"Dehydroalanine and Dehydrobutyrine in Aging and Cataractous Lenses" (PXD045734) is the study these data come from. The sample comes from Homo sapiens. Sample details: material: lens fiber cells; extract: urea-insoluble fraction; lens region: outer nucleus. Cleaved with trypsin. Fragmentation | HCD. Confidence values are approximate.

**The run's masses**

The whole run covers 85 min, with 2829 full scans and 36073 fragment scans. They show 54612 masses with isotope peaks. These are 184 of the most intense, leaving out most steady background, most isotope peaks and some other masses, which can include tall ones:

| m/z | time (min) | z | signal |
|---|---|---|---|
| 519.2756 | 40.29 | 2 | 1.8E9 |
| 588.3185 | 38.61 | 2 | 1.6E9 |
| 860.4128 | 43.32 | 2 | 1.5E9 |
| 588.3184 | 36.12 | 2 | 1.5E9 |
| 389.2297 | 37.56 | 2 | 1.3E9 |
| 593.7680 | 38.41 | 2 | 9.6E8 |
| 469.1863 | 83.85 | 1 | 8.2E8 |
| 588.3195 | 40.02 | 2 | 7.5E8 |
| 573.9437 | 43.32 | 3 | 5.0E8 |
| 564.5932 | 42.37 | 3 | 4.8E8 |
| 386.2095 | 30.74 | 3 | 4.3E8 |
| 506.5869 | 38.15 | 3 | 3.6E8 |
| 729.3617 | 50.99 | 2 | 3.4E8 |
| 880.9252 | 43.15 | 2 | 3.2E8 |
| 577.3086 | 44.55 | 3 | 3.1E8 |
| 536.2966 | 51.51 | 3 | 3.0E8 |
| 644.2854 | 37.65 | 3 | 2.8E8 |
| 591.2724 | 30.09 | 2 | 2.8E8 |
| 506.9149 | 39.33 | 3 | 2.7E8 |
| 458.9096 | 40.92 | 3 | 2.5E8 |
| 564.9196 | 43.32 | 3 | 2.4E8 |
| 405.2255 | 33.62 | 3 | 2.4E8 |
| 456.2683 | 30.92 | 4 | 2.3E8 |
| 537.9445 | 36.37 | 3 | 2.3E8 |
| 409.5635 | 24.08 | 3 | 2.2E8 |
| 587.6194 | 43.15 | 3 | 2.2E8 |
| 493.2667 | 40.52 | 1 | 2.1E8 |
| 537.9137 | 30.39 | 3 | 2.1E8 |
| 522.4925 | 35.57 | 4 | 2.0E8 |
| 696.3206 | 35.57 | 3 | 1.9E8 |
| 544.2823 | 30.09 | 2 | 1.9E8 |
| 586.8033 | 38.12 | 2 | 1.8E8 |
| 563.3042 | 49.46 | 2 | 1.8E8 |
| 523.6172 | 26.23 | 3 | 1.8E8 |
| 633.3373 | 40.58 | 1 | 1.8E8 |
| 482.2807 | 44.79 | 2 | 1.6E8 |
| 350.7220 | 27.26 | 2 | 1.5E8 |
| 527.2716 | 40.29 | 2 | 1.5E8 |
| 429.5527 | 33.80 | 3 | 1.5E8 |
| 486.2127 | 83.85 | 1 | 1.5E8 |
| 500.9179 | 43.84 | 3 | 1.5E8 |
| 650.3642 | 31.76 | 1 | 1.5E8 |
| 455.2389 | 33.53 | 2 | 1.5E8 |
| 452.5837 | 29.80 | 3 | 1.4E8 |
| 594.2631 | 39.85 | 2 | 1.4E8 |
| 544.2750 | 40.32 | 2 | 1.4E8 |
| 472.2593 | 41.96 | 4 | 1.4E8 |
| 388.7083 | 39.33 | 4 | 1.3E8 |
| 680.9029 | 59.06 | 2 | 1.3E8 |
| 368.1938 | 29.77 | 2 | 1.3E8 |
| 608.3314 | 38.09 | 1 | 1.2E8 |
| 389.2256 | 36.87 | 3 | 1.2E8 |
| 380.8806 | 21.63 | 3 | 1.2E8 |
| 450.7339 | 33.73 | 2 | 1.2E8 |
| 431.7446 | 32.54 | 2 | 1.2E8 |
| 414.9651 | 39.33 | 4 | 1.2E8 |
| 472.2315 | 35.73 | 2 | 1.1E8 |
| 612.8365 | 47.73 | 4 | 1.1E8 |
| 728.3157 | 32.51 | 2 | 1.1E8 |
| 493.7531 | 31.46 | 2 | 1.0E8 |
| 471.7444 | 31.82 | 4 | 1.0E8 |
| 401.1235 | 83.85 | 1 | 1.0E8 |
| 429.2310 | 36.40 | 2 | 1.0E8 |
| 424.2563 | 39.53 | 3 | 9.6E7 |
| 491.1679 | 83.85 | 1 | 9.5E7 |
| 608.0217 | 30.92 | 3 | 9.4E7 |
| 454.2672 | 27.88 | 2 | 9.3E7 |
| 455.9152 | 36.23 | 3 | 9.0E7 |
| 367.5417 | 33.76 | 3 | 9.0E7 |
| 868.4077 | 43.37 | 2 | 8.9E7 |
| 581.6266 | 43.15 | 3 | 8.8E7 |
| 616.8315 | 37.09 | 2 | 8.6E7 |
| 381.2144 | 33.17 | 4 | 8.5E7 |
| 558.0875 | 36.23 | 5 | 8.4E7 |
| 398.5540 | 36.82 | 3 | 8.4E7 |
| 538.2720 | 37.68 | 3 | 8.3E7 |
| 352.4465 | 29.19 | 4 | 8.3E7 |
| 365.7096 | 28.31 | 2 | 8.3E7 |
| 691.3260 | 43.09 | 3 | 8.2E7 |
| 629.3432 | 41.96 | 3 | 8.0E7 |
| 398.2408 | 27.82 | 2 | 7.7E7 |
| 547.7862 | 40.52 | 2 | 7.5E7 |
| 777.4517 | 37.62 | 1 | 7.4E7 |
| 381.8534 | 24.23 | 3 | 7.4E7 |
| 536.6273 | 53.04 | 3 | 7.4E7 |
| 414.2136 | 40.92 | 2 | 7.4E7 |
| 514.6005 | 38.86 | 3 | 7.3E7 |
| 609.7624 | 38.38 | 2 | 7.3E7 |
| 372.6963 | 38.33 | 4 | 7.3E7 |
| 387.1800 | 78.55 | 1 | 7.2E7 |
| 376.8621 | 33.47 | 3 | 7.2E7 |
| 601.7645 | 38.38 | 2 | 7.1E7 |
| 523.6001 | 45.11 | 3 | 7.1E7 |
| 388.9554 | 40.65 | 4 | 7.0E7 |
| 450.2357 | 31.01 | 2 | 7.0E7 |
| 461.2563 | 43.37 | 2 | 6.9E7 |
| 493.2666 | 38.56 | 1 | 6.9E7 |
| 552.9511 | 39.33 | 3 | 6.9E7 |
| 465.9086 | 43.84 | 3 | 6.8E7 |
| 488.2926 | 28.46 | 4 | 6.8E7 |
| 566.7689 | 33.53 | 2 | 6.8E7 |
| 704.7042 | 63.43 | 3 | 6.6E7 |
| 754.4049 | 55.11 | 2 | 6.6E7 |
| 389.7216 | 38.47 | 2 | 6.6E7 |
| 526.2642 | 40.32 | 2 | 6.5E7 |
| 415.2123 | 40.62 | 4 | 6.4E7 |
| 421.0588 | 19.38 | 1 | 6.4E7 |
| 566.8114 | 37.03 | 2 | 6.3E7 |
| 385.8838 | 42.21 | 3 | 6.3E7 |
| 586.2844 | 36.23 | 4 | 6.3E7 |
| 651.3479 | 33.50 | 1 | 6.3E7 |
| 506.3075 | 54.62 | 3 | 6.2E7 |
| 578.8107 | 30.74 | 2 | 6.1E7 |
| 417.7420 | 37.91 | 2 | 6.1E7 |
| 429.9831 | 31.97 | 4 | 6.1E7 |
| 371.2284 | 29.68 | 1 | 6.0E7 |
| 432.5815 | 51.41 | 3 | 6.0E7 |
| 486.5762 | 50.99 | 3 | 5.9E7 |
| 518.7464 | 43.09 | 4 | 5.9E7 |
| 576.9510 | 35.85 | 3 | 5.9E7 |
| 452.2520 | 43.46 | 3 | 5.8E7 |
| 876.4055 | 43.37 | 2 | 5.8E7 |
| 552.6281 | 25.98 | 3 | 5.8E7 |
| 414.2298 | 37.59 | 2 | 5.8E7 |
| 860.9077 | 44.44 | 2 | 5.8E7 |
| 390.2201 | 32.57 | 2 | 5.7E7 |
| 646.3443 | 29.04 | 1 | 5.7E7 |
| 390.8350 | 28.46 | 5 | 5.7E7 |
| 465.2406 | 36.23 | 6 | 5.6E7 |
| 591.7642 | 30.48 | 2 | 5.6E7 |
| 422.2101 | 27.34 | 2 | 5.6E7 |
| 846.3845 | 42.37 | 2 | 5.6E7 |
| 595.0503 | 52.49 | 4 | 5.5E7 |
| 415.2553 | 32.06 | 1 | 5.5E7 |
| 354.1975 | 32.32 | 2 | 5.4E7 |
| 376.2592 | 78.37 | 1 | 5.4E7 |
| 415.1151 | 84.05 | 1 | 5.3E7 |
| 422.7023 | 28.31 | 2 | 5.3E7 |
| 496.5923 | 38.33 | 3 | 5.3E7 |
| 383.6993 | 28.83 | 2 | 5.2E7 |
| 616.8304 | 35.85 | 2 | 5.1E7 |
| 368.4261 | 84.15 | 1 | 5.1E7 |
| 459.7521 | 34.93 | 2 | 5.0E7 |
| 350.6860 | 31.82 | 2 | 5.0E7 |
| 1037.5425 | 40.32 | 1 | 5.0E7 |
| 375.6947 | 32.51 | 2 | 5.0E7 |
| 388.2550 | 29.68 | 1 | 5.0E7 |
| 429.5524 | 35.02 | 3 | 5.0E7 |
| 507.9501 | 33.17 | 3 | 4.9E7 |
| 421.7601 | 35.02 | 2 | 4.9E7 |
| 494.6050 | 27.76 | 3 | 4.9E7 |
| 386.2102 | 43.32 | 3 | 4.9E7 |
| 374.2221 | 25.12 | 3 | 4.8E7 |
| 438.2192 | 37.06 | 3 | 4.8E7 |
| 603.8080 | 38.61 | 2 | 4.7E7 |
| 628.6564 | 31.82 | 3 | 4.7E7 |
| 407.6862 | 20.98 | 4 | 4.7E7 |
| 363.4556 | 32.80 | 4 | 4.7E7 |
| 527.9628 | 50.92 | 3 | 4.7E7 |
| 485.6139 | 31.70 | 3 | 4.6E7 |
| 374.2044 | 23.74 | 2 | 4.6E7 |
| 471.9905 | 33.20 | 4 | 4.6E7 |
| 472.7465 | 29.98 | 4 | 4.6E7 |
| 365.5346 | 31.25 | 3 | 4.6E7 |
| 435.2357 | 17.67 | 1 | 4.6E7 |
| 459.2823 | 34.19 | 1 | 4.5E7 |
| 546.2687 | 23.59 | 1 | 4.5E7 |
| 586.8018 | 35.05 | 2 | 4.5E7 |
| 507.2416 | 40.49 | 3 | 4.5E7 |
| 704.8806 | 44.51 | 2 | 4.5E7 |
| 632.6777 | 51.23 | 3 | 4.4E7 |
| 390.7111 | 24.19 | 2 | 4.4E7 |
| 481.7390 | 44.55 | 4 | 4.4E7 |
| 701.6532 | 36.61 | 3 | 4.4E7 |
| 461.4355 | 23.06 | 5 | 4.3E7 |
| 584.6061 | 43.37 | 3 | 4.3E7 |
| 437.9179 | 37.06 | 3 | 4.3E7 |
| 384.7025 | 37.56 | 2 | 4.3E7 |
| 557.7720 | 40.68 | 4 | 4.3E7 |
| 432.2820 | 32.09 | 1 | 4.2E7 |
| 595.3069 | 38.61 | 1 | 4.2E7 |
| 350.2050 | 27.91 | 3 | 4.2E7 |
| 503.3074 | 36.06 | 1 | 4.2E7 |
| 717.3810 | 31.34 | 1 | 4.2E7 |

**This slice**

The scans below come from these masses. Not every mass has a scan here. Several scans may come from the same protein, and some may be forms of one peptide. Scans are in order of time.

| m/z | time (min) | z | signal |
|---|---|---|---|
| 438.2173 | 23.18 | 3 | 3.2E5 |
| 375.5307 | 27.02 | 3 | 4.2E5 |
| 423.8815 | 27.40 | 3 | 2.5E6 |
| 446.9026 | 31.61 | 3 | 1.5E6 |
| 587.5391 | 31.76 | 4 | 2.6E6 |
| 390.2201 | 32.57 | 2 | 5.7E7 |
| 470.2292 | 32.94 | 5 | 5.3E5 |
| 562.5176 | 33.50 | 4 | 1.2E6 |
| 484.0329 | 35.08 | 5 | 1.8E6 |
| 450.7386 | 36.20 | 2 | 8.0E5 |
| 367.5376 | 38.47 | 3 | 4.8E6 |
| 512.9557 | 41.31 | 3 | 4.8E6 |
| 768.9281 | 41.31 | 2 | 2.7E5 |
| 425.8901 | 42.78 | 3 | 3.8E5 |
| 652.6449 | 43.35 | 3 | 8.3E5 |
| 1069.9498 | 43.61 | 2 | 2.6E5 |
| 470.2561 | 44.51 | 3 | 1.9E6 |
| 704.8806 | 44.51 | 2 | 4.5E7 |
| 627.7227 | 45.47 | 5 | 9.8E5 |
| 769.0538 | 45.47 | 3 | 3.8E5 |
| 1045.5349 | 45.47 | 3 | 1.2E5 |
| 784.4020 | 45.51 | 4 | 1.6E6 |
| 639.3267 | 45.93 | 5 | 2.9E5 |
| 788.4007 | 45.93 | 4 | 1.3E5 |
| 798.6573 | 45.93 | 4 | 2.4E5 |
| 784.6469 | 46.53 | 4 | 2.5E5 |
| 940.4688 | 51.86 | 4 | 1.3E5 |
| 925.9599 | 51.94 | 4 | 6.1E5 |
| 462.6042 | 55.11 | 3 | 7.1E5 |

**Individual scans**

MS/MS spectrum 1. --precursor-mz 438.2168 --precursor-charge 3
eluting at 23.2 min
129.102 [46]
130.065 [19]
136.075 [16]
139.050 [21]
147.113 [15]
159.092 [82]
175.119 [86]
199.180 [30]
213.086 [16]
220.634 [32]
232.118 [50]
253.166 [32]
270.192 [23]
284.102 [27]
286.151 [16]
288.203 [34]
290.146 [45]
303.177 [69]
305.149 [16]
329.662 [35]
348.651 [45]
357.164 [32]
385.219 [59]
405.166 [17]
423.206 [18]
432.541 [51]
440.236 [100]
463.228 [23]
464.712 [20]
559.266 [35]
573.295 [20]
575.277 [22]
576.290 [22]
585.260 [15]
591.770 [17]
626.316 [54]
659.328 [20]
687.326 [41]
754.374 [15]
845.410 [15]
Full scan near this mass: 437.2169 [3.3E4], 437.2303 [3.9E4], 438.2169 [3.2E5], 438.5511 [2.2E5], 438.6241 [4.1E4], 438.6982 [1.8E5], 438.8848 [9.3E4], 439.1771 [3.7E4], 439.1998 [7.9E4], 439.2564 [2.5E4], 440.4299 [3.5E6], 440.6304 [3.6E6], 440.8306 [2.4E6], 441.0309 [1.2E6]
Identified fragments: -
Candidates, best first: no confident match

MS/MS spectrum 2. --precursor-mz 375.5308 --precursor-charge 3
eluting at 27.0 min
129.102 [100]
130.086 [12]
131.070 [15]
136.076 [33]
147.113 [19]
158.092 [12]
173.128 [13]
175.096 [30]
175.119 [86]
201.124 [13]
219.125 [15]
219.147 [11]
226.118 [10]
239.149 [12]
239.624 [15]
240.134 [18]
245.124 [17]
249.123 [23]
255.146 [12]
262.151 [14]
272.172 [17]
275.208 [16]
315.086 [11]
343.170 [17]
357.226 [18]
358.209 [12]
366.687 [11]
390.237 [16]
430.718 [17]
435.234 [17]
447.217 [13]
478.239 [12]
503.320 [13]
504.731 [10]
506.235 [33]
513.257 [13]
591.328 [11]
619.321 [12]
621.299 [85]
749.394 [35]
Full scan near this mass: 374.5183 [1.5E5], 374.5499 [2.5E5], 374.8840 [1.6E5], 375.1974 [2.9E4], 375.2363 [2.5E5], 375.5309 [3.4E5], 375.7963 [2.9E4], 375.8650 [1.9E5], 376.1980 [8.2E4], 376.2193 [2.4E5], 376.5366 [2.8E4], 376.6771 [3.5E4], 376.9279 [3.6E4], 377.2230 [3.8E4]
Identified fragments:
ion	m/z
y1	175.119
y2	272.172
y3	435.234
y5	621.299
y6	749.394
y8^2	513.257
y1-NH3	158.092
y2-NH3	255.146
y6-NH3^2	366.687
y7-H2O^2	430.718
a2	219.147
immonium Y	136.076
Candidates, best first:
1) VFEKGEYPR, secure, 99%
Protein: Beta-crystallin B2 (CRYBB2, P43320)

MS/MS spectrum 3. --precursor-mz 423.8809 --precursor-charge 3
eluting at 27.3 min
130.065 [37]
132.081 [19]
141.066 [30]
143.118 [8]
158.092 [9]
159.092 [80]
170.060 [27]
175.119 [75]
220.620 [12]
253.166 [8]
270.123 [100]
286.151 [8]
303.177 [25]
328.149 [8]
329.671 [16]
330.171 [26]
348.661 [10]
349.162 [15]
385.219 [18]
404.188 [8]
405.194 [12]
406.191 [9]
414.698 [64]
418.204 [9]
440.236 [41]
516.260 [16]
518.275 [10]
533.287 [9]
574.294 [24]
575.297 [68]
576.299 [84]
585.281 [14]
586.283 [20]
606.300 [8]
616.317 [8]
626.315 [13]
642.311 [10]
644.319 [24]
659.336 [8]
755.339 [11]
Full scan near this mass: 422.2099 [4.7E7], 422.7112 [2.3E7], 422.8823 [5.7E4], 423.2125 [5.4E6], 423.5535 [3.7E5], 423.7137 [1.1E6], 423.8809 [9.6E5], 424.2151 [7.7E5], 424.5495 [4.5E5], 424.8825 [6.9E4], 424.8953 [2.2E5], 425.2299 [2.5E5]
Identified fragments:
ion	m/z
y1	175.119
y2	303.177
y3	440.236
y3^2	220.620
y4	626.315
b3	385.219
b4	516.260
b5	644.319
y1-NH3	158.092
y2-NH3	286.151
b2-NH3	253.166
p-NH3^3	418.204
immonium W	159.092
Candidates, best first:
1) IRDMQWHQR, secure, 99%
Protein: Beta-crystallin B2 (CRYBB2, P43320)

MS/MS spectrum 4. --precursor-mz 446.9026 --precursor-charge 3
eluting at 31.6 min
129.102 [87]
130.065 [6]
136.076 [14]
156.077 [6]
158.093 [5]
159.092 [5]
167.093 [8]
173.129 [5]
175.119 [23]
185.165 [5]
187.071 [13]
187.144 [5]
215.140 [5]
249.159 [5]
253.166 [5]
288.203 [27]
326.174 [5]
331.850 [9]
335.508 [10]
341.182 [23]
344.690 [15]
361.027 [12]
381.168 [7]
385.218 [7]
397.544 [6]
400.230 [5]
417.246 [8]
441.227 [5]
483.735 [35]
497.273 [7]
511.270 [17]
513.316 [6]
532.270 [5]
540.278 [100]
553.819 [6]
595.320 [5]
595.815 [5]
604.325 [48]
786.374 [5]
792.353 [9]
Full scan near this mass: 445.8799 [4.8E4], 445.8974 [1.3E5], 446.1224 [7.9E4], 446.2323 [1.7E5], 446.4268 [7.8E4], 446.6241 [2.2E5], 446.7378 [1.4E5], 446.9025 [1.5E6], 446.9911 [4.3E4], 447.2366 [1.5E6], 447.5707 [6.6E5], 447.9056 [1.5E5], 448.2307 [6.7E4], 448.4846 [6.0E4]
Identified fragments:
ion	m/z
y1	175.119
y2	288.203
y3	417.246
y4	532.270
y5^2	344.690
y7^2	483.735
y8^2	540.278
y9^2	604.325
y1-NH3	158.093
y6-NH3	786.374
y9-H2O^2	595.320
y9-NH3^2	595.815
p-NH3^3	441.227
immonium Y	136.076
Candidates, best first:
1) MKIYDRDELR, secure, 99%
Protein: Gamma-crystallin B (CRYGB, P07316)

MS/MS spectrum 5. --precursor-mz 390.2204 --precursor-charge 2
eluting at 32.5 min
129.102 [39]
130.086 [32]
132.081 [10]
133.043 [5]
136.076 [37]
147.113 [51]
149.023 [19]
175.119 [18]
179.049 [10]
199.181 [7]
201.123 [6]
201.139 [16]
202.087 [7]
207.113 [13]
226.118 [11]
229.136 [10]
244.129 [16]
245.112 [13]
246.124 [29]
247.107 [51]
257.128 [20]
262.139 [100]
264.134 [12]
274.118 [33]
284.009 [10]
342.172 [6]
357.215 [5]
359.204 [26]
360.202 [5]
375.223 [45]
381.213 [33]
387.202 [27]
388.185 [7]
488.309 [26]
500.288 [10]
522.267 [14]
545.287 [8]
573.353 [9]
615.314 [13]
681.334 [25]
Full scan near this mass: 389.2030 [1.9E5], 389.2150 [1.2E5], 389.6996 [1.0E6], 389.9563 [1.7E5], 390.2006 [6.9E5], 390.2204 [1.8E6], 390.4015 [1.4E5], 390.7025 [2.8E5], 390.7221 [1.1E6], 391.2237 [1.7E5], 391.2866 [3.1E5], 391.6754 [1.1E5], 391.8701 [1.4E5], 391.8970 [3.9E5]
Identified fragments:
ion	m/z
y1	147.113
y2	262.139
y3	375.223
y1-H2O	129.102
y1-NH3	130.086
y2-H2O	244.129
y2-NH3	245.112
y3-H2O	357.215
b4-H2O	387.202
b5-H2O	500.288
b6-H2O	615.314
p-H2O^2	381.213
immonium Y	136.076
Candidates, best first:
1) IAYGLDK, outside chance, 20%
2) LAYGLDK, outside chance, 20%
I/L variants: identical fragment masses.
Protein: Heat shock cognate 71 kDa protein (HSPA8, P11142) (or a close relative), if the peptide is right

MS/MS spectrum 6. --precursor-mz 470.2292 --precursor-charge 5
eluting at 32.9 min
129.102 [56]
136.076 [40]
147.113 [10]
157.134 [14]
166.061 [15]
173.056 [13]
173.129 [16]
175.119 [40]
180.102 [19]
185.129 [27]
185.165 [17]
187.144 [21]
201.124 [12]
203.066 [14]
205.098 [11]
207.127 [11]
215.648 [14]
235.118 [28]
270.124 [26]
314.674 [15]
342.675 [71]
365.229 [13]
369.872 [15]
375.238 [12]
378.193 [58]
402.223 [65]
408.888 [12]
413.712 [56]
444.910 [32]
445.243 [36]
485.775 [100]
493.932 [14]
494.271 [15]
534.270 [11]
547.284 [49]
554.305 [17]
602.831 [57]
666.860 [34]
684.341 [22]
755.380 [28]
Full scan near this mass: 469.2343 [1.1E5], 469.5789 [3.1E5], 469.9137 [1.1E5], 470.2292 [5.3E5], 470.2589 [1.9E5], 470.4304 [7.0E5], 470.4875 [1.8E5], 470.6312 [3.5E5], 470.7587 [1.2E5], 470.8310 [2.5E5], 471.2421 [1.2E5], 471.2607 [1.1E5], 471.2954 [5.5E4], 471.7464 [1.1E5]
Identified fragments:
ion	m/z
y1	175.119
y3^2	215.648
y8^2	485.775
y9^2	554.305
y9^3	369.872
y10^2	602.831
y10^3	402.223
y12^2	666.860
y12^3	444.910
y13^3	493.932
b2	173.056
internal-DS	203.066
internal-FG	205.098
internal-PH	235.118
immonium Y	136.076
y12^3 isotope	445.243
y13^3 isotope	494.271
Candidates, best first:
1) GDYKDSSDFGAPHPQVQ(deam)SVRR, uncertain, 45%
2) GDYKDSSDFGAPHPQ(deam)VQSVRR, uncertain, 40%
The fragments leave the site open.
Protein: Beta-crystallin B2 (CRYBB2, P43320)

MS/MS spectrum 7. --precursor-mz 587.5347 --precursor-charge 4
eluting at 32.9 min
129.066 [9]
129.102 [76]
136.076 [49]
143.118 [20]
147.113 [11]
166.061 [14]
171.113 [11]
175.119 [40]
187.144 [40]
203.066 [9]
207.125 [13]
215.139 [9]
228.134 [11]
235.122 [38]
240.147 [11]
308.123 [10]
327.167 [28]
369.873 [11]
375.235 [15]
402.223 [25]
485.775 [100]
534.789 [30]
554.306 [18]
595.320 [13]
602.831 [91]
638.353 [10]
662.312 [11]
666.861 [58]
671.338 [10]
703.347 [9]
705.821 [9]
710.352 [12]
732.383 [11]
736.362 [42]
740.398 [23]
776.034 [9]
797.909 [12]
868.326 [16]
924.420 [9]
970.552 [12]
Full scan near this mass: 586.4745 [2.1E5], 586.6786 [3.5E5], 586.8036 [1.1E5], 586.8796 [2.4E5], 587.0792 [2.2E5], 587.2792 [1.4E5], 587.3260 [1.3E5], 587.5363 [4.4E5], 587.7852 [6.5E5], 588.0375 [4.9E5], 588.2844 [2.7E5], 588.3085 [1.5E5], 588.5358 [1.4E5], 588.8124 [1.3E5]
Identified fragments:
ion	m/z
y1	175.119
y8	970.552
y8^2	485.775
y9^2	554.306
y9^3	369.873
y10^2	602.831
y10^3	402.223
y11^2	638.353
y12^2	666.861
y13^2	740.398
y14^2	797.909
y18^3	671.338
b8	868.326
a3	308.123
internal-GA	129.066
internal-DS	203.066
internal-PH-CO	207.125
internal-QV	228.134
internal-PH	235.122
immonium Y	136.076
Candidates, best first:
1) GDYKDSSDFGAPHPQVQ(deam)SVRR, uncertain, 45%
2) GDYKDSSDFGAPHPQ(deam)VQSVRR, uncertain, 40%
The fragments leave the site open.
Protein: Beta-crystallin B2 (CRYBB2, P43320)

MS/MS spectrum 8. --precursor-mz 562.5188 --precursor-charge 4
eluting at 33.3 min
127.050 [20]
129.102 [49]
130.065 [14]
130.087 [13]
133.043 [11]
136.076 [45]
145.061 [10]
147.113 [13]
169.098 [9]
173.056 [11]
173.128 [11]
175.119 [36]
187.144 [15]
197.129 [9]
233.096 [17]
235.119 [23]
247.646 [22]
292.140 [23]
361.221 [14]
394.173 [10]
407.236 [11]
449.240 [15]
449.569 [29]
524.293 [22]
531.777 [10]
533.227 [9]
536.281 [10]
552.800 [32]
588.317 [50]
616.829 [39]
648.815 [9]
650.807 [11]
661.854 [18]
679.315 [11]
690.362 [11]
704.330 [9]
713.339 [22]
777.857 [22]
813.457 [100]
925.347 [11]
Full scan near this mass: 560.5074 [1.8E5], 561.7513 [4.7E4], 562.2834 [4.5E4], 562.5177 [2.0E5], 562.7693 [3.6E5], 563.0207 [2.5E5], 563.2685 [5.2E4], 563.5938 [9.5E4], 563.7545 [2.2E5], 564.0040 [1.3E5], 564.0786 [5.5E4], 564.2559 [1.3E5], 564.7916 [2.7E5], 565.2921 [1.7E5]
Identified fragments:
ion	m/z
y1	175.119
y3	361.221
y7	813.457
y7^2	407.236
y9^2	552.800
y10^2	588.317
y11^2	616.829
y12^2	690.362
b2	173.056
a2	145.061
internal-AP	169.098
internal-PH(cam)	292.140
immonium Y	136.076
Candidates, best first:
1) GDYKDSSDFGAPH(cam)PQVQSVR, outside chance, 25%
2) GDYK(cam)DSSDFGAPHPQVQSVR, outside chance, 5%
The fragments leave the site open.
Protein: Beta-crystallin B2 (CRYBB2, P43320), if the peptide is right

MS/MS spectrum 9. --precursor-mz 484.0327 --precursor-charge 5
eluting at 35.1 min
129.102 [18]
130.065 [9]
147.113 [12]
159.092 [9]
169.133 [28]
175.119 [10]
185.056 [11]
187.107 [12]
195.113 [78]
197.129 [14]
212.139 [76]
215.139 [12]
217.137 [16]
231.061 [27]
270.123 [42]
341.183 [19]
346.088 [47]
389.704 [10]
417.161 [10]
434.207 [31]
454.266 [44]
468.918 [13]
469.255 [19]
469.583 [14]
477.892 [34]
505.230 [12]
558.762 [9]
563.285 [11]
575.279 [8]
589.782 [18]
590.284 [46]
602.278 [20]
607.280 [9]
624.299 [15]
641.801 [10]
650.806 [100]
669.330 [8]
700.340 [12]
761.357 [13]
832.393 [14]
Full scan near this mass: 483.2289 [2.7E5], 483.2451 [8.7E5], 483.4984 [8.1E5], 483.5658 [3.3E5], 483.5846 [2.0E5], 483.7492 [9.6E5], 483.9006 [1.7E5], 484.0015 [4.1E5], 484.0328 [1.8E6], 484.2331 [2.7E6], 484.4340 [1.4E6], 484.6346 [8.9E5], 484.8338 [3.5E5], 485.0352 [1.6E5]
Identified fragments:
ion	m/z
y1	147.113
y5	624.299
y6	761.357
y7	832.393
y10^2	602.278
y11^3	434.207
y12^2	700.340
b9^2	558.762
b11^2	650.806
y1-H2O	129.102
b11-H2O^2	641.801
internal-DDD	346.088
Candidates, best first:
1) (cam)-KMEIIDDDVPSFHAHGYQEK, outside chance, 5%
2) KME(cam)IIDDDVPSFHAHGYQEK, outside chance, 5%
3) KM(cam)EIIDDDVPSFHAHGYQEK, outside chance, 5%
4) KMEIIDD(cam)DVPSFHAHGYQEK, outside chance, 5%
The fragments leave the site open.
Protein: Beta-crystallin B2 (CRYBB2, P43320), if the peptide is right

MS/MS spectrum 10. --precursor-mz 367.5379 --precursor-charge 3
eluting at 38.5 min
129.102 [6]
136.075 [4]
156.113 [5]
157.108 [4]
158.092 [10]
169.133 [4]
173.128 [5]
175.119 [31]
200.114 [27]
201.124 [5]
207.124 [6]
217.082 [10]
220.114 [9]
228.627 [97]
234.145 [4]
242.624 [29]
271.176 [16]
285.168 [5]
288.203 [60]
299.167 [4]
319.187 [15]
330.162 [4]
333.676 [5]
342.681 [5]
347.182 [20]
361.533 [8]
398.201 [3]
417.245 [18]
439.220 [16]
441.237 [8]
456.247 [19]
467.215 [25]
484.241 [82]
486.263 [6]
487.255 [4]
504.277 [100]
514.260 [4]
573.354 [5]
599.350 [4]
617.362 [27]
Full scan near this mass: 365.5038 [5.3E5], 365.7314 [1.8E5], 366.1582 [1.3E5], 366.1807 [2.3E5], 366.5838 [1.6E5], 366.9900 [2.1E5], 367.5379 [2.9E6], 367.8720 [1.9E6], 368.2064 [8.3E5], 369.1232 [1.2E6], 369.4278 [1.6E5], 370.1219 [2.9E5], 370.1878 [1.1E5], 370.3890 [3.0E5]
Identified fragments:
ion	m/z
y1	175.119
y2	288.203
y3	417.245
y5	617.362
b5	484.241
y1-H2O	157.108
y1-NH3	158.092
y2-NH3	271.176
y5-H2O	599.350
a5	456.247
p-H2O^3	361.533
Candidates, best first:
1) GTPDITVEIR, favoured, 80%
Protein: Glycogen debranching enzyme (AGL, P35573), if the peptide is right

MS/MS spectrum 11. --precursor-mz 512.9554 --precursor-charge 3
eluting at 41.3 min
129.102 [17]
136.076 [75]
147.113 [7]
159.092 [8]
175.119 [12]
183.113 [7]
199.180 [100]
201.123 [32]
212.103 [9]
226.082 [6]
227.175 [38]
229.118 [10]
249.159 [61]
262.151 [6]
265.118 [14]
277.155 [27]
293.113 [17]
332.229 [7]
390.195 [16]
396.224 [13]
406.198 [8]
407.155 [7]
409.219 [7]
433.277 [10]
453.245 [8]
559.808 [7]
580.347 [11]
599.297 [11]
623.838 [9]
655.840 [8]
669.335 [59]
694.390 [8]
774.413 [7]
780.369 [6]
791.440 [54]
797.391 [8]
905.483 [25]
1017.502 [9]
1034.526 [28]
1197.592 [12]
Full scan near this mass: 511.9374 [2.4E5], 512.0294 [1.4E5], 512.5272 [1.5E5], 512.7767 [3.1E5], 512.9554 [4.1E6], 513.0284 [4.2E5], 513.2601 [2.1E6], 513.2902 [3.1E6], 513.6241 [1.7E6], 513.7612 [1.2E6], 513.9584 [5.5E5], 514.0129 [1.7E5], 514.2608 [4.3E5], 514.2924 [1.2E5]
Identified fragments:
ion	m/z
y1	147.113
y3	332.229
y4	433.277
y5	580.347
y6	694.390
y7	791.440
y7^2	396.224
y8	905.483
y8^2	453.245
y9	1034.526
y10	1197.592
y10^2	599.297
y11^2	655.840
b2	227.175
y1-H2O	129.102
y7-NH3	774.413
y9-NH3	1017.502
a2	199.180
internal-NP	212.103
internal-LY-CO	249.159
internal-YE-CO	265.118
internal-LY	277.155
internal-YE	293.113
internal-LYE	406.198
internal-YEN	407.155
immonium Y	136.076
Candidates, best first:
1) IILYENPNFTGKK, secure, 99%
Protein: Beta-crystallin B2 (CRYBB2, P43320)

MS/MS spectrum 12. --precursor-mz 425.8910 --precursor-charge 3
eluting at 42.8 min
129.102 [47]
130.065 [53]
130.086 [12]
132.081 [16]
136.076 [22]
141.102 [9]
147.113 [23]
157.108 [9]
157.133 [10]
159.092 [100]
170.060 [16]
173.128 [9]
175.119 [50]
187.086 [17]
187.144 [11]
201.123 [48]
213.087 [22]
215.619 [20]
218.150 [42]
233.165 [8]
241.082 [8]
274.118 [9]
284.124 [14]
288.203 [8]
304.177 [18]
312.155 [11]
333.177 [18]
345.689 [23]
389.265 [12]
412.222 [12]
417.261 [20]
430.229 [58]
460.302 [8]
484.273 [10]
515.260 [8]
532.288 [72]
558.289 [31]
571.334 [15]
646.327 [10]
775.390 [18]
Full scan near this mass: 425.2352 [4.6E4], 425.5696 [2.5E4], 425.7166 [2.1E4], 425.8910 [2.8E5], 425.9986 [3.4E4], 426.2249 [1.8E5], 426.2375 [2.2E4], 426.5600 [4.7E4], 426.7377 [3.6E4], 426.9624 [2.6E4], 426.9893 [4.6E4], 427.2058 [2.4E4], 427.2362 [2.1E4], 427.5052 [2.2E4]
Identified fragments:
ion	m/z
y1	147.113
y2	218.150
y3	333.177
y4	430.229
y4^2	215.619
y6	558.289
b2	304.177
b3	417.261
b4	532.288
b6	775.390
y1-H2O	129.102
y1-NH3	130.086
y2-NH3	201.123
y4-H2O	412.222
b4-NH3	515.260
a3	389.265
internal-PN(deam)	213.087
internal-APN(deam)	284.124
immonium W	159.092
Candidates, best first:
1) RFLDWGAPN(deam)AK, secure, 99%
Protein: Gamma-crystallin B (CRYGB, P07316)

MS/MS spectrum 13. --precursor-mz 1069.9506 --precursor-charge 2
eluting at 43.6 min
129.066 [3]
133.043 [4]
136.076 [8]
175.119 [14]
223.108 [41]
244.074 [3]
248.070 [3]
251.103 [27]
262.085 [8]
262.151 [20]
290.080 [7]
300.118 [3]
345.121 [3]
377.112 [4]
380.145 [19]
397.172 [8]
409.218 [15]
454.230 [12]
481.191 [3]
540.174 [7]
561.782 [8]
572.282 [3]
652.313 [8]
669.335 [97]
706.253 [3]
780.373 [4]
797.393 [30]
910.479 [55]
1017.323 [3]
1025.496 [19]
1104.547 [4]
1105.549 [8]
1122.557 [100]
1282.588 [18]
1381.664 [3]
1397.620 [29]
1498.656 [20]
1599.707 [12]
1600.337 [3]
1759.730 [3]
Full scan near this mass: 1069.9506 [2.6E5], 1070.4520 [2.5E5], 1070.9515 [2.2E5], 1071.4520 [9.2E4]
Identified fragments:
ion	m/z
y1	175.119
y2	262.151
y3	409.218
y4	572.282
y5	669.335
y6	797.393
y7	910.479
y8	1025.496
y9	1122.557
y9^2	561.782
y10	1282.588
y11	1397.620
y12	1498.656
y13	1599.707
y14	1759.730
b2	251.103
b3	380.145
b4	540.174
b8	1017.323
y5-NH3	652.313
y6-NH3	780.373
y9-H2O	1104.547
a2	223.108
internal-C(cam)T-H2O	244.074
internal-C(cam)T	262.085
internal-EC(cam)	290.080
internal-TDC(cam)	377.112
internal-PN(deam)LQ	454.230
immonium C(cam)	133.043
immonium Y	136.076
Candidates, best first:
1) SYEC(cam)TTDC(cam)PN(deam)LQPYFSR, secure, 99%
Protein: Gamma-crystallin B (CRYGB, P07316)

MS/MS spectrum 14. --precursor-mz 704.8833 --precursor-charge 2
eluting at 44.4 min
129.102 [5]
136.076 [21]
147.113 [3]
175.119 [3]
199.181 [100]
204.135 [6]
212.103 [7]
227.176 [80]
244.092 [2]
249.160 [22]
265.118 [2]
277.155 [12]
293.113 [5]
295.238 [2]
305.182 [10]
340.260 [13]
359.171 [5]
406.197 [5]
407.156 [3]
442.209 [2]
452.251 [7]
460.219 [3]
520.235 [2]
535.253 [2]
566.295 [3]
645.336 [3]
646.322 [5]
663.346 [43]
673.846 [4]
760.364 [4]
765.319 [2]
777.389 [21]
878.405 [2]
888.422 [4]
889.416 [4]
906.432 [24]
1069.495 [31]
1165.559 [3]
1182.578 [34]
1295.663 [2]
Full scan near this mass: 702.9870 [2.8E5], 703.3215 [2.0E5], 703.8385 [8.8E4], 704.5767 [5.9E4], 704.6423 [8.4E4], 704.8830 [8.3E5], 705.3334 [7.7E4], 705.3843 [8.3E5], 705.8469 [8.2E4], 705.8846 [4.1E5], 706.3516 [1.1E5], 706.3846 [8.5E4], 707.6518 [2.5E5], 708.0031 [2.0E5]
Against scan 11, this peptide measures about 128.09 Da lighter. Recurring here: scan 11's b2 and y1. Shifted by that mass: scan 11's y3 to 204.135 (y2 here), y4 to 305.182 (y3 here), y5 to 452.251 (y4 here), y6 to 566.295 (y5 here), y7 to 663.346 (y6 here).
Identified fragments:
ion	m/z
y1	147.113
y2	204.135
y3	305.182
y4	452.251
y5	566.295
y6	663.346
y7	777.389
y8	906.432
y9	1069.495
y9^2	535.253
y10	1182.578
y11	1295.663
b2	227.176
b3	340.260
y1-H2O	129.102
y6-H2O	645.336
y6-NH3	646.322
y7-NH3	760.364
y8-H2O	888.422
y10-NH3	1165.559
a2	199.181
internal-NP	212.103
internal-EN	244.092
internal-LY-CO	249.160
internal-YE-CO	265.118
internal-LY	277.155
internal-YE	293.113
internal-PNF	359.171
internal-LYE	406.197
internal-YEN	407.156
internal-PNFT	460.219
immonium Y	136.076
Candidates, best first:
1) IILYENPNFTGK, secure, 99%
Protein: Beta-crystallin B2 (CRYBB2, P43320)

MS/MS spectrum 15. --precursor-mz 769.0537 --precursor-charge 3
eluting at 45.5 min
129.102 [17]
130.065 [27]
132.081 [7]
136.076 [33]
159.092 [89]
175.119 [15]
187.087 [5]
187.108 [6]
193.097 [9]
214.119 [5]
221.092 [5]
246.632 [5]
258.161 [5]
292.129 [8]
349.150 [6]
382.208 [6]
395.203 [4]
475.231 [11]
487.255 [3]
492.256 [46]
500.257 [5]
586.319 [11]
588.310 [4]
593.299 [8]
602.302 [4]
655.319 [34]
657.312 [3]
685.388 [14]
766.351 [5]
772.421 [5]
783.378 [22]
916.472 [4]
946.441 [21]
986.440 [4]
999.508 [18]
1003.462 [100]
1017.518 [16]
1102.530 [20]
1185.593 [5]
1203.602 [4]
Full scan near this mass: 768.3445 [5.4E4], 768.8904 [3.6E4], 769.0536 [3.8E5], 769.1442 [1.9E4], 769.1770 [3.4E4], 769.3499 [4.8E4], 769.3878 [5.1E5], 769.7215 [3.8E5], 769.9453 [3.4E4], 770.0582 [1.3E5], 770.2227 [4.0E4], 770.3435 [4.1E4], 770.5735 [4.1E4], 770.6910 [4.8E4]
Identified fragments: -
Candidates, best first: unknown

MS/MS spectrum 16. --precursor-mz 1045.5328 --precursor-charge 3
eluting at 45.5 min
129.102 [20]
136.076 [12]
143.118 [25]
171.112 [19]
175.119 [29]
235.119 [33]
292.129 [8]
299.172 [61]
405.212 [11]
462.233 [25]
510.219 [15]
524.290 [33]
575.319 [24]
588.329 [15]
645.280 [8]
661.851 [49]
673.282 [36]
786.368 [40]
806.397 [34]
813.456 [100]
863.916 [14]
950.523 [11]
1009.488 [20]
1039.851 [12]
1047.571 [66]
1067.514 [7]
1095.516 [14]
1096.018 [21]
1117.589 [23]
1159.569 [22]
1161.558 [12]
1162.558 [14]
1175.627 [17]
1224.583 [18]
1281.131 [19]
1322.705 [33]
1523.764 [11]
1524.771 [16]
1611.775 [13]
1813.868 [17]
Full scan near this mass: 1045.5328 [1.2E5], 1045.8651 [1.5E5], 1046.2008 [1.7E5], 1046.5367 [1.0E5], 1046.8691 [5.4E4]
Identified fragments:
ion	m/z
y1	175.119
y7	813.456
y8	950.523
y9	1047.571
y9^2	524.290
y11	1175.627
y12	1322.705
y12^2	661.851
y14	1524.771
y15	1611.775
y15^2	806.397
y16^2	863.916
y18^2	1009.488
y20^2	1095.516
y21^2	1159.569
b2	171.112
b3	299.172
b4	462.233
b5	575.319
b10	1117.589
b13	1523.764
b21^2	1161.558
a2	143.118
p-NH3^3	1039.851
internal-PH	235.119
internal-QY	292.129
internal-LQY	405.212
immonium Y	136.076
y20^2 isotope	1096.018
Candidates, best first:
1) GLQYLLEKGDYKDSSDFGAPHPQVQSVR, secure, 99%
Protein: Beta-crystallin B2 (CRYBB2, P43320)

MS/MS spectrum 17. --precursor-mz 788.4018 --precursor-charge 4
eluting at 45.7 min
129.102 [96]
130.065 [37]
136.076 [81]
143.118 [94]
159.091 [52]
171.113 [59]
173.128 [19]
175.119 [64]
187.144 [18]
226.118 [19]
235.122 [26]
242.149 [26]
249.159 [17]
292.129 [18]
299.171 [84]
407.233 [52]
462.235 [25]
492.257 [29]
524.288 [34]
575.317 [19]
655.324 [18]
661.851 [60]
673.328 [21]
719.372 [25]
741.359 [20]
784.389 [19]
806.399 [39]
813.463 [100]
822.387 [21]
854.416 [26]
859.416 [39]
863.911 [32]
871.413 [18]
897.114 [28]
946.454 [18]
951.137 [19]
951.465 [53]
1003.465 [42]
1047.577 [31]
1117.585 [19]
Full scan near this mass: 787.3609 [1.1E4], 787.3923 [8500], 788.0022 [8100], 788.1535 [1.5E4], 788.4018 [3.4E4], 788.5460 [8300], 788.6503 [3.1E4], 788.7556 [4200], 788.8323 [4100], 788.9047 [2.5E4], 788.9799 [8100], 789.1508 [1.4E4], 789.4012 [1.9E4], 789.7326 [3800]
Identified fragments: -
Candidates, best first: unidentified

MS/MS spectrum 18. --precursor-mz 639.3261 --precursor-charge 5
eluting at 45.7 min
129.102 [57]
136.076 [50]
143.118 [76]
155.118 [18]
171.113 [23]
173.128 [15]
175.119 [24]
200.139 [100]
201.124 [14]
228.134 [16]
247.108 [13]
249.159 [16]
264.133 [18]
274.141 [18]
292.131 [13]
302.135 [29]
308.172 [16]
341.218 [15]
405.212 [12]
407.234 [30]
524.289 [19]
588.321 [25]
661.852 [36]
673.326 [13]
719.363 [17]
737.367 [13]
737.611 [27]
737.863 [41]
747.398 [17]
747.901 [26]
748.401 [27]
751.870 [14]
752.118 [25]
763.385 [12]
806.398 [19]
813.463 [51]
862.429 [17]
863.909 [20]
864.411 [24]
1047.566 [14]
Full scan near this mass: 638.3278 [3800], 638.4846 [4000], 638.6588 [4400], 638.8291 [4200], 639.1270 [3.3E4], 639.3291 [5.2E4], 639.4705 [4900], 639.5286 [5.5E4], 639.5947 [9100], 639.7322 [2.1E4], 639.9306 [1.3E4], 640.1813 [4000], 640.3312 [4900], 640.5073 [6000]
Identified fragments:
ion	m/z
y1	175.119
y7	813.463
y7^2	407.234
y9	1047.566
y9^2	524.289
y11^2	588.321
y12^2	661.852
y13^2	719.363
y15^2	806.398
y16^2	863.909
b2	171.113
b17^3	673.326
a2	143.118
internal-QV-CO	200.139
internal-QV	228.134
internal-QY-CO	264.133
internal-QY	292.131
internal-LQY	405.212
immonium Y	136.076
y16^2 isotope	864.411
Candidates, best first:
1) GLQYLLEK(cm)GDYKDSSDFGAPHPQVQSVR, outside chance, 20%
2) GLQYLLEKGDYK(cm)DSSDFGAPHPQVQSVR, outside chance, 20%
The fragments leave the site open.
Protein: Beta-crystallin B2 (CRYBB2, P43320), if the peptide is right

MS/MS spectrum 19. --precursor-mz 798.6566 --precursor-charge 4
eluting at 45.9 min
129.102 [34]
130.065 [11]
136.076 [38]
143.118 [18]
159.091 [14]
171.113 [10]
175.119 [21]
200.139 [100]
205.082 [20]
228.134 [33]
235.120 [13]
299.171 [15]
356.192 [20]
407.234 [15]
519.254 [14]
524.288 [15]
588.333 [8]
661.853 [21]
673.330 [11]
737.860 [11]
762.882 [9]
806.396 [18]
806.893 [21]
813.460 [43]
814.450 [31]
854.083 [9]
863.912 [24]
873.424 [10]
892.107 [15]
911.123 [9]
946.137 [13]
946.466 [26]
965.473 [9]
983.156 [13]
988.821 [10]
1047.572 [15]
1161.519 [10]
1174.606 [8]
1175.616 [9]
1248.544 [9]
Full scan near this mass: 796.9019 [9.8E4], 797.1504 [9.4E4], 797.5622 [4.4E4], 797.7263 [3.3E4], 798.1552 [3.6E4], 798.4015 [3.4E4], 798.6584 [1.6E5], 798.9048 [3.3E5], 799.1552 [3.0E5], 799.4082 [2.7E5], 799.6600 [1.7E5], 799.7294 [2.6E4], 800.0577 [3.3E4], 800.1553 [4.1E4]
Identified fragments:
ion	m/z
y1	175.119
y7	813.460
y7^2	407.234
y9	1047.572
y9^2	524.288
y11	1175.616
y12^2	661.853
y14^2	762.882
y15^2	806.396
y16^2	863.912
y18^3	673.330
y23^3	854.083
y25^3	946.137
y26^3	988.821
b2	228.134
b3	356.192
b4	519.254
b10	1174.606
a2	200.139
internal-PH	235.120
immonium Y	136.076
y15^2 isotope	806.893
y25^3 isotope	946.466
Candidates, best first:
1) (cam)-GLQYLLEKGDYKDSSDFGAPHPQVQSVR, outside chance, 35%
Protein: Beta-crystallin B2 (CRYBB2, P43320), if the peptide is right

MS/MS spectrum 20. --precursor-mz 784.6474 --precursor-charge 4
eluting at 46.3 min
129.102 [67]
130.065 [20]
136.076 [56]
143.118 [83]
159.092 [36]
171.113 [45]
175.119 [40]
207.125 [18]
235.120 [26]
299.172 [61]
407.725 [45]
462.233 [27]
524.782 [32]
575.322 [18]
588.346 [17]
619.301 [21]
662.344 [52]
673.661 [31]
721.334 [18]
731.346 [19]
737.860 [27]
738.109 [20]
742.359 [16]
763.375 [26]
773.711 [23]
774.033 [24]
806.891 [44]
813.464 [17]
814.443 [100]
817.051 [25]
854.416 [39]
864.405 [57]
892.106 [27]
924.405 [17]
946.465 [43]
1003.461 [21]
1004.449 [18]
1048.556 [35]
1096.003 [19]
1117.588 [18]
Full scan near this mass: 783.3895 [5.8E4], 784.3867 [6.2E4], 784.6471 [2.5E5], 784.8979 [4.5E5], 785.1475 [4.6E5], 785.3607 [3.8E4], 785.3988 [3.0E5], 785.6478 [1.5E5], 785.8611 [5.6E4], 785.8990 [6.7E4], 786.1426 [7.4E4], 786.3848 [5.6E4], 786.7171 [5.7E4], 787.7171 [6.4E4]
Against scan 16, the neutral mass is about 0.98 Da heavier. Shared peaks include that scan's b2, b3, b4, b5, b10 and y1. Moved by the same mass, divided by the ion's charge: that scan's y7 to 814.443, y9 to 1048.556, y9^2 to 524.782, y12^2 to 662.344, y15^2 to 806.891.
Identified fragments:
ion	m/z
y1	175.119
y5	588.346
y7	814.443
y7^2	407.725
y9	1048.556
y9^2	524.782
y12^2	662.344
y14^2	763.375
y15^2	806.891
y16^2	864.405
y17^3	619.301
y18^3	673.661
y20^2	1096.003
y21^3	773.711
y23^3	854.416
y24^3	892.106
y25^3	946.465
b2	171.113
b3	299.172
b4	462.233
b5	575.322
b10	1117.588
a2	143.118
internal-PH-CO	207.125
internal-PH	235.120
immonium Y	136.076
Candidates, best first:
1) GLQYLLEKGDYKDSSDFGAPHPQ(deam)VQSVR, probable, 90%
2) GLQYLLEKGDYKDSSDFGAPHPQVQ(deam)SVR, outside chance, 5%
The fragments leave the site open.
Protein: Beta-crystallin B2 (CRYBB2, P43320)

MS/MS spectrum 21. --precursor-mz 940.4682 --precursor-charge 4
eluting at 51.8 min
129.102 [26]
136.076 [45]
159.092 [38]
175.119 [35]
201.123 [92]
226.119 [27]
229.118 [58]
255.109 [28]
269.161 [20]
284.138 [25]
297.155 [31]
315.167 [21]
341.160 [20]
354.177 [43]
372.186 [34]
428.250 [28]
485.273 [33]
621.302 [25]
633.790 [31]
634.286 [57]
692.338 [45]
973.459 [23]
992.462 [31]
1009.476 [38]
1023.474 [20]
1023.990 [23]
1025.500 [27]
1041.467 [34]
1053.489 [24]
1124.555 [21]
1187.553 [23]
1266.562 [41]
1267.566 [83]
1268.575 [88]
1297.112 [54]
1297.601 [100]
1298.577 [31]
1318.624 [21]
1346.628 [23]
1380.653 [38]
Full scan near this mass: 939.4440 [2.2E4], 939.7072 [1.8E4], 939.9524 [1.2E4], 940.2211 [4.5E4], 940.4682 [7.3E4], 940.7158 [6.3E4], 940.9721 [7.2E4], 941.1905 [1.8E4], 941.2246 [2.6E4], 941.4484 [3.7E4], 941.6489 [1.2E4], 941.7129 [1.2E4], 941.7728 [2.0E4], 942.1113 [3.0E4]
Identified fragments:
ion	m/z
y1	175.119
y5	621.302
y8	1025.500
y9	1124.555
y16^2	1023.474
y19^2	1187.553
y21^2	1297.601
b4	315.167
b5	428.250
b4-H2O	297.155
internal-AGP	226.119
internal-GPW	341.160
internal-QAGP	354.177
immonium Y	136.076
immonium W	159.092
Candidates, best first:
1) AGSVLVQAGPWVGYEQANC(cam)K(cm)GEQFVFEKGEYPR, outside chance, 35%
Protein: Beta-crystallin B2 (CRYBB2, P43320), if the peptide is right

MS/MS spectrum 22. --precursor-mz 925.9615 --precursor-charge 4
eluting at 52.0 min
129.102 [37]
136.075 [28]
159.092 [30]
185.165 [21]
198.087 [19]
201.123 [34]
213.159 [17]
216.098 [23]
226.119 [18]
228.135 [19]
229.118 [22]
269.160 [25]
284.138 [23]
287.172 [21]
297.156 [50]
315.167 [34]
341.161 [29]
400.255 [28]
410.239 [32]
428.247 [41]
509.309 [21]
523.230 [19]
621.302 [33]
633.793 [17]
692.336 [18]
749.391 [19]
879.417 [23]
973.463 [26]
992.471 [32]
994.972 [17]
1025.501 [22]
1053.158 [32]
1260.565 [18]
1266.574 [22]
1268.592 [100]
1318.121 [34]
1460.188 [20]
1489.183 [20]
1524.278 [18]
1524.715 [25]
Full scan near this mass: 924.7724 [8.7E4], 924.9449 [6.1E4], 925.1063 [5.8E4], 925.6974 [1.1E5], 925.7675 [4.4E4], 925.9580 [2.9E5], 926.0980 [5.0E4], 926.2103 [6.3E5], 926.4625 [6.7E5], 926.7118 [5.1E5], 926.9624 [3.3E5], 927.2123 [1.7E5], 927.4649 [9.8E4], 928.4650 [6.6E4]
Identified fragments:
ion	m/z
y5	621.302
y6	749.391
y8	1025.501
y21^2	1268.592
y22^2	1318.121
y24^3	973.463
y25^3	992.471
b3	216.098
b4	315.167
b5	428.247
b3-H2O	198.087
b4-H2O	297.156
b5-H2O	410.239
b6-H2O	509.309
a4	287.172
a5	400.255
internal-VL-CO	185.165
internal-VL	213.159
internal-AGP	226.119
internal-VQ	228.135
internal-PW	284.138
internal-GPW	341.161
immonium Y	136.075
immonium W	159.092
Candidates, best first:
1) AGSVLVQAGPWVGYEQANC(cam)KGEQFVFEKGEYPR, probable, 90%
Protein: Beta-crystallin B2 (CRYBB2, P43320)

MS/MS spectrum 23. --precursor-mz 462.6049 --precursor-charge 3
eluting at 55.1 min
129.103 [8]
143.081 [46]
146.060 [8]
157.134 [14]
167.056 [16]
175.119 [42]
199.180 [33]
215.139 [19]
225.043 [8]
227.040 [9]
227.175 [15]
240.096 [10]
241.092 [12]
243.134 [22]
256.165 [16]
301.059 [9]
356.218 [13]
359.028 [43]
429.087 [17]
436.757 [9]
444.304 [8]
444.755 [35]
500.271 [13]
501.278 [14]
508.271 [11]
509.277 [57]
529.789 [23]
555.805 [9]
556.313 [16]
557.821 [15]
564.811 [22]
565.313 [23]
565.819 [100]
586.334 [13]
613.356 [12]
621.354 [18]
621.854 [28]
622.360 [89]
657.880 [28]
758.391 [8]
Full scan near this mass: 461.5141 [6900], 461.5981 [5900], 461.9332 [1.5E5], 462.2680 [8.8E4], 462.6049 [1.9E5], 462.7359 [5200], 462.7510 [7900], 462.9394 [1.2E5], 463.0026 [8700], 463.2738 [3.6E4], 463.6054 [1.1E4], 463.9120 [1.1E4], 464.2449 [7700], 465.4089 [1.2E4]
Identified fragments:
ion	m/z
y1	175.119
y3	444.304
y6^2	444.755
y7^2	509.277
y8^2	565.819
y9^2	622.360
y10^2	657.880
b2	143.081
b3	256.165
y5-NH3	758.391
y7-H2O^2	500.271
y9-H2O^2	613.356
internal-LL-CO	199.180
internal-LE-CO	215.139
internal-LL	227.175
internal-LE	243.134
internal-LLE	356.218
Candidates, best first:
1) AALLELW(ox)ELRR, favoured, 75%
Protein: Spectrin alpha chain, non-erythrocytic 1 (SPTAN1, Q13813), if the peptide is right

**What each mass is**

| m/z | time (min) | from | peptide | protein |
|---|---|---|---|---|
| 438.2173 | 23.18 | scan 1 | unknown | - |
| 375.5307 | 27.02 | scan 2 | VFEKGEYPR | CRYBB2 |
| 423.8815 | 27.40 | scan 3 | IRDMQWHQR | CRYBB2 |
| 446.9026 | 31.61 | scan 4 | MKIYDRDELR | CRYGB |
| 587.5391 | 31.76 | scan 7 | GDYKDSSDFGAPHPQVQ(deam)SVRR (site uncertain) | CRYBB2 |
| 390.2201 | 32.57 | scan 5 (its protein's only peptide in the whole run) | IAYGLDK (only a guess) | HSPA8 (or a close relative), if the peptide is right (rests on one peptide) |
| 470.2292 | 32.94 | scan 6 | GDYKDSSDFGAPHPQVQ(deam)SVRR (site uncertain) | CRYBB2 |
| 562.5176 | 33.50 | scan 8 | GDYKDSSDFGAPH(cam)PQVQSVR (only a guess) | CRYBB2, if the peptide is right |
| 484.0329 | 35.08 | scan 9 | (cam)-KMEIIDDDVPSFHAHGYQEK (only a guess) | CRYBB2, if the peptide is right |
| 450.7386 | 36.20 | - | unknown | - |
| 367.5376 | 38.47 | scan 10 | GTPDITVEIR (uncertain) | AGL, if the peptide is right |
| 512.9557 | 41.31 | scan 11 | IILYENPNFTGKK | CRYBB2 |
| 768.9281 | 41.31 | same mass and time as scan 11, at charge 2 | IILYENPNFTGKK | CRYBB2 |
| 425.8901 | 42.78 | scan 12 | RFLDWGAPN(deam)AK | CRYGB |
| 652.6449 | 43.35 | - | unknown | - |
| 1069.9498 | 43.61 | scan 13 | SYEC(cam)TTDC(cam)PN(deam)LQPYFSR | CRYGB |
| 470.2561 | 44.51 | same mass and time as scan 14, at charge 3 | IILYENPNFTGK | CRYBB2 |
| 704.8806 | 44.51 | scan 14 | IILYENPNFTGK | CRYBB2 |
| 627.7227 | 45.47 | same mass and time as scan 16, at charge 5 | GLQYLLEKGDYKDSSDFGAPHPQVQSVR | CRYBB2 |
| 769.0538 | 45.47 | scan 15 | unknown | - |
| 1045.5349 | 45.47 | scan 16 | GLQYLLEKGDYKDSSDFGAPHPQVQSVR | CRYBB2 |
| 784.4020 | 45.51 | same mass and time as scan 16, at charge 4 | GLQYLLEKGDYKDSSDFGAPHPQVQSVR | CRYBB2 |
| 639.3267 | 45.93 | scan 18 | GLQYLLEK(cm)GDYKDSSDFGAPHPQVQSVR (only a guess) | CRYBB2, if the peptide is right |
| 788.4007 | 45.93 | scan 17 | unknown | - |
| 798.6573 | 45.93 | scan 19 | (cam)-GLQYLLEKGDYKDSSDFGAPHPQVQSVR (only a guess) | CRYBB2, if the peptide is right |
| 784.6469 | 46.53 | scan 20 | GLQYLLEKGDYKDSSDFGAPHPQ(deam)VQSVR (site uncertain) | CRYBB2 |
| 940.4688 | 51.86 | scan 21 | AGSVLVQAGPWVGYEQANC(cam)K(cm)GEQFVFEKGEYPR (only a guess) | CRYBB2, if the peptide is right |
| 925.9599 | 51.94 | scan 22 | AGSVLVQAGPWVGYEQANC(cam)KGEQFVFEKGEYPR | CRYBB2 |
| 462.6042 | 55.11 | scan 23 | AALLELW(ox)ELRR (uncertain) | SPTAN1, if the peptide is right |

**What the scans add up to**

- Scans 2, 3, 6, 7, 11, 14, 16, 20 and 22: 7 peptides of Beta-crystallin B2 (CRYBB2, P43320). These scans cover residues 49-81, 109-121 and 161-198 of its 205 residues. Scans 8, 9, 18, 19 and 21 may belong here too.
- Scans 4, 12 and 13: 3 peptides of Gamma-crystallin B (CRYGB, P07316). These scans cover residues 16-32, 91-100 and 154-164 of its 175 residues.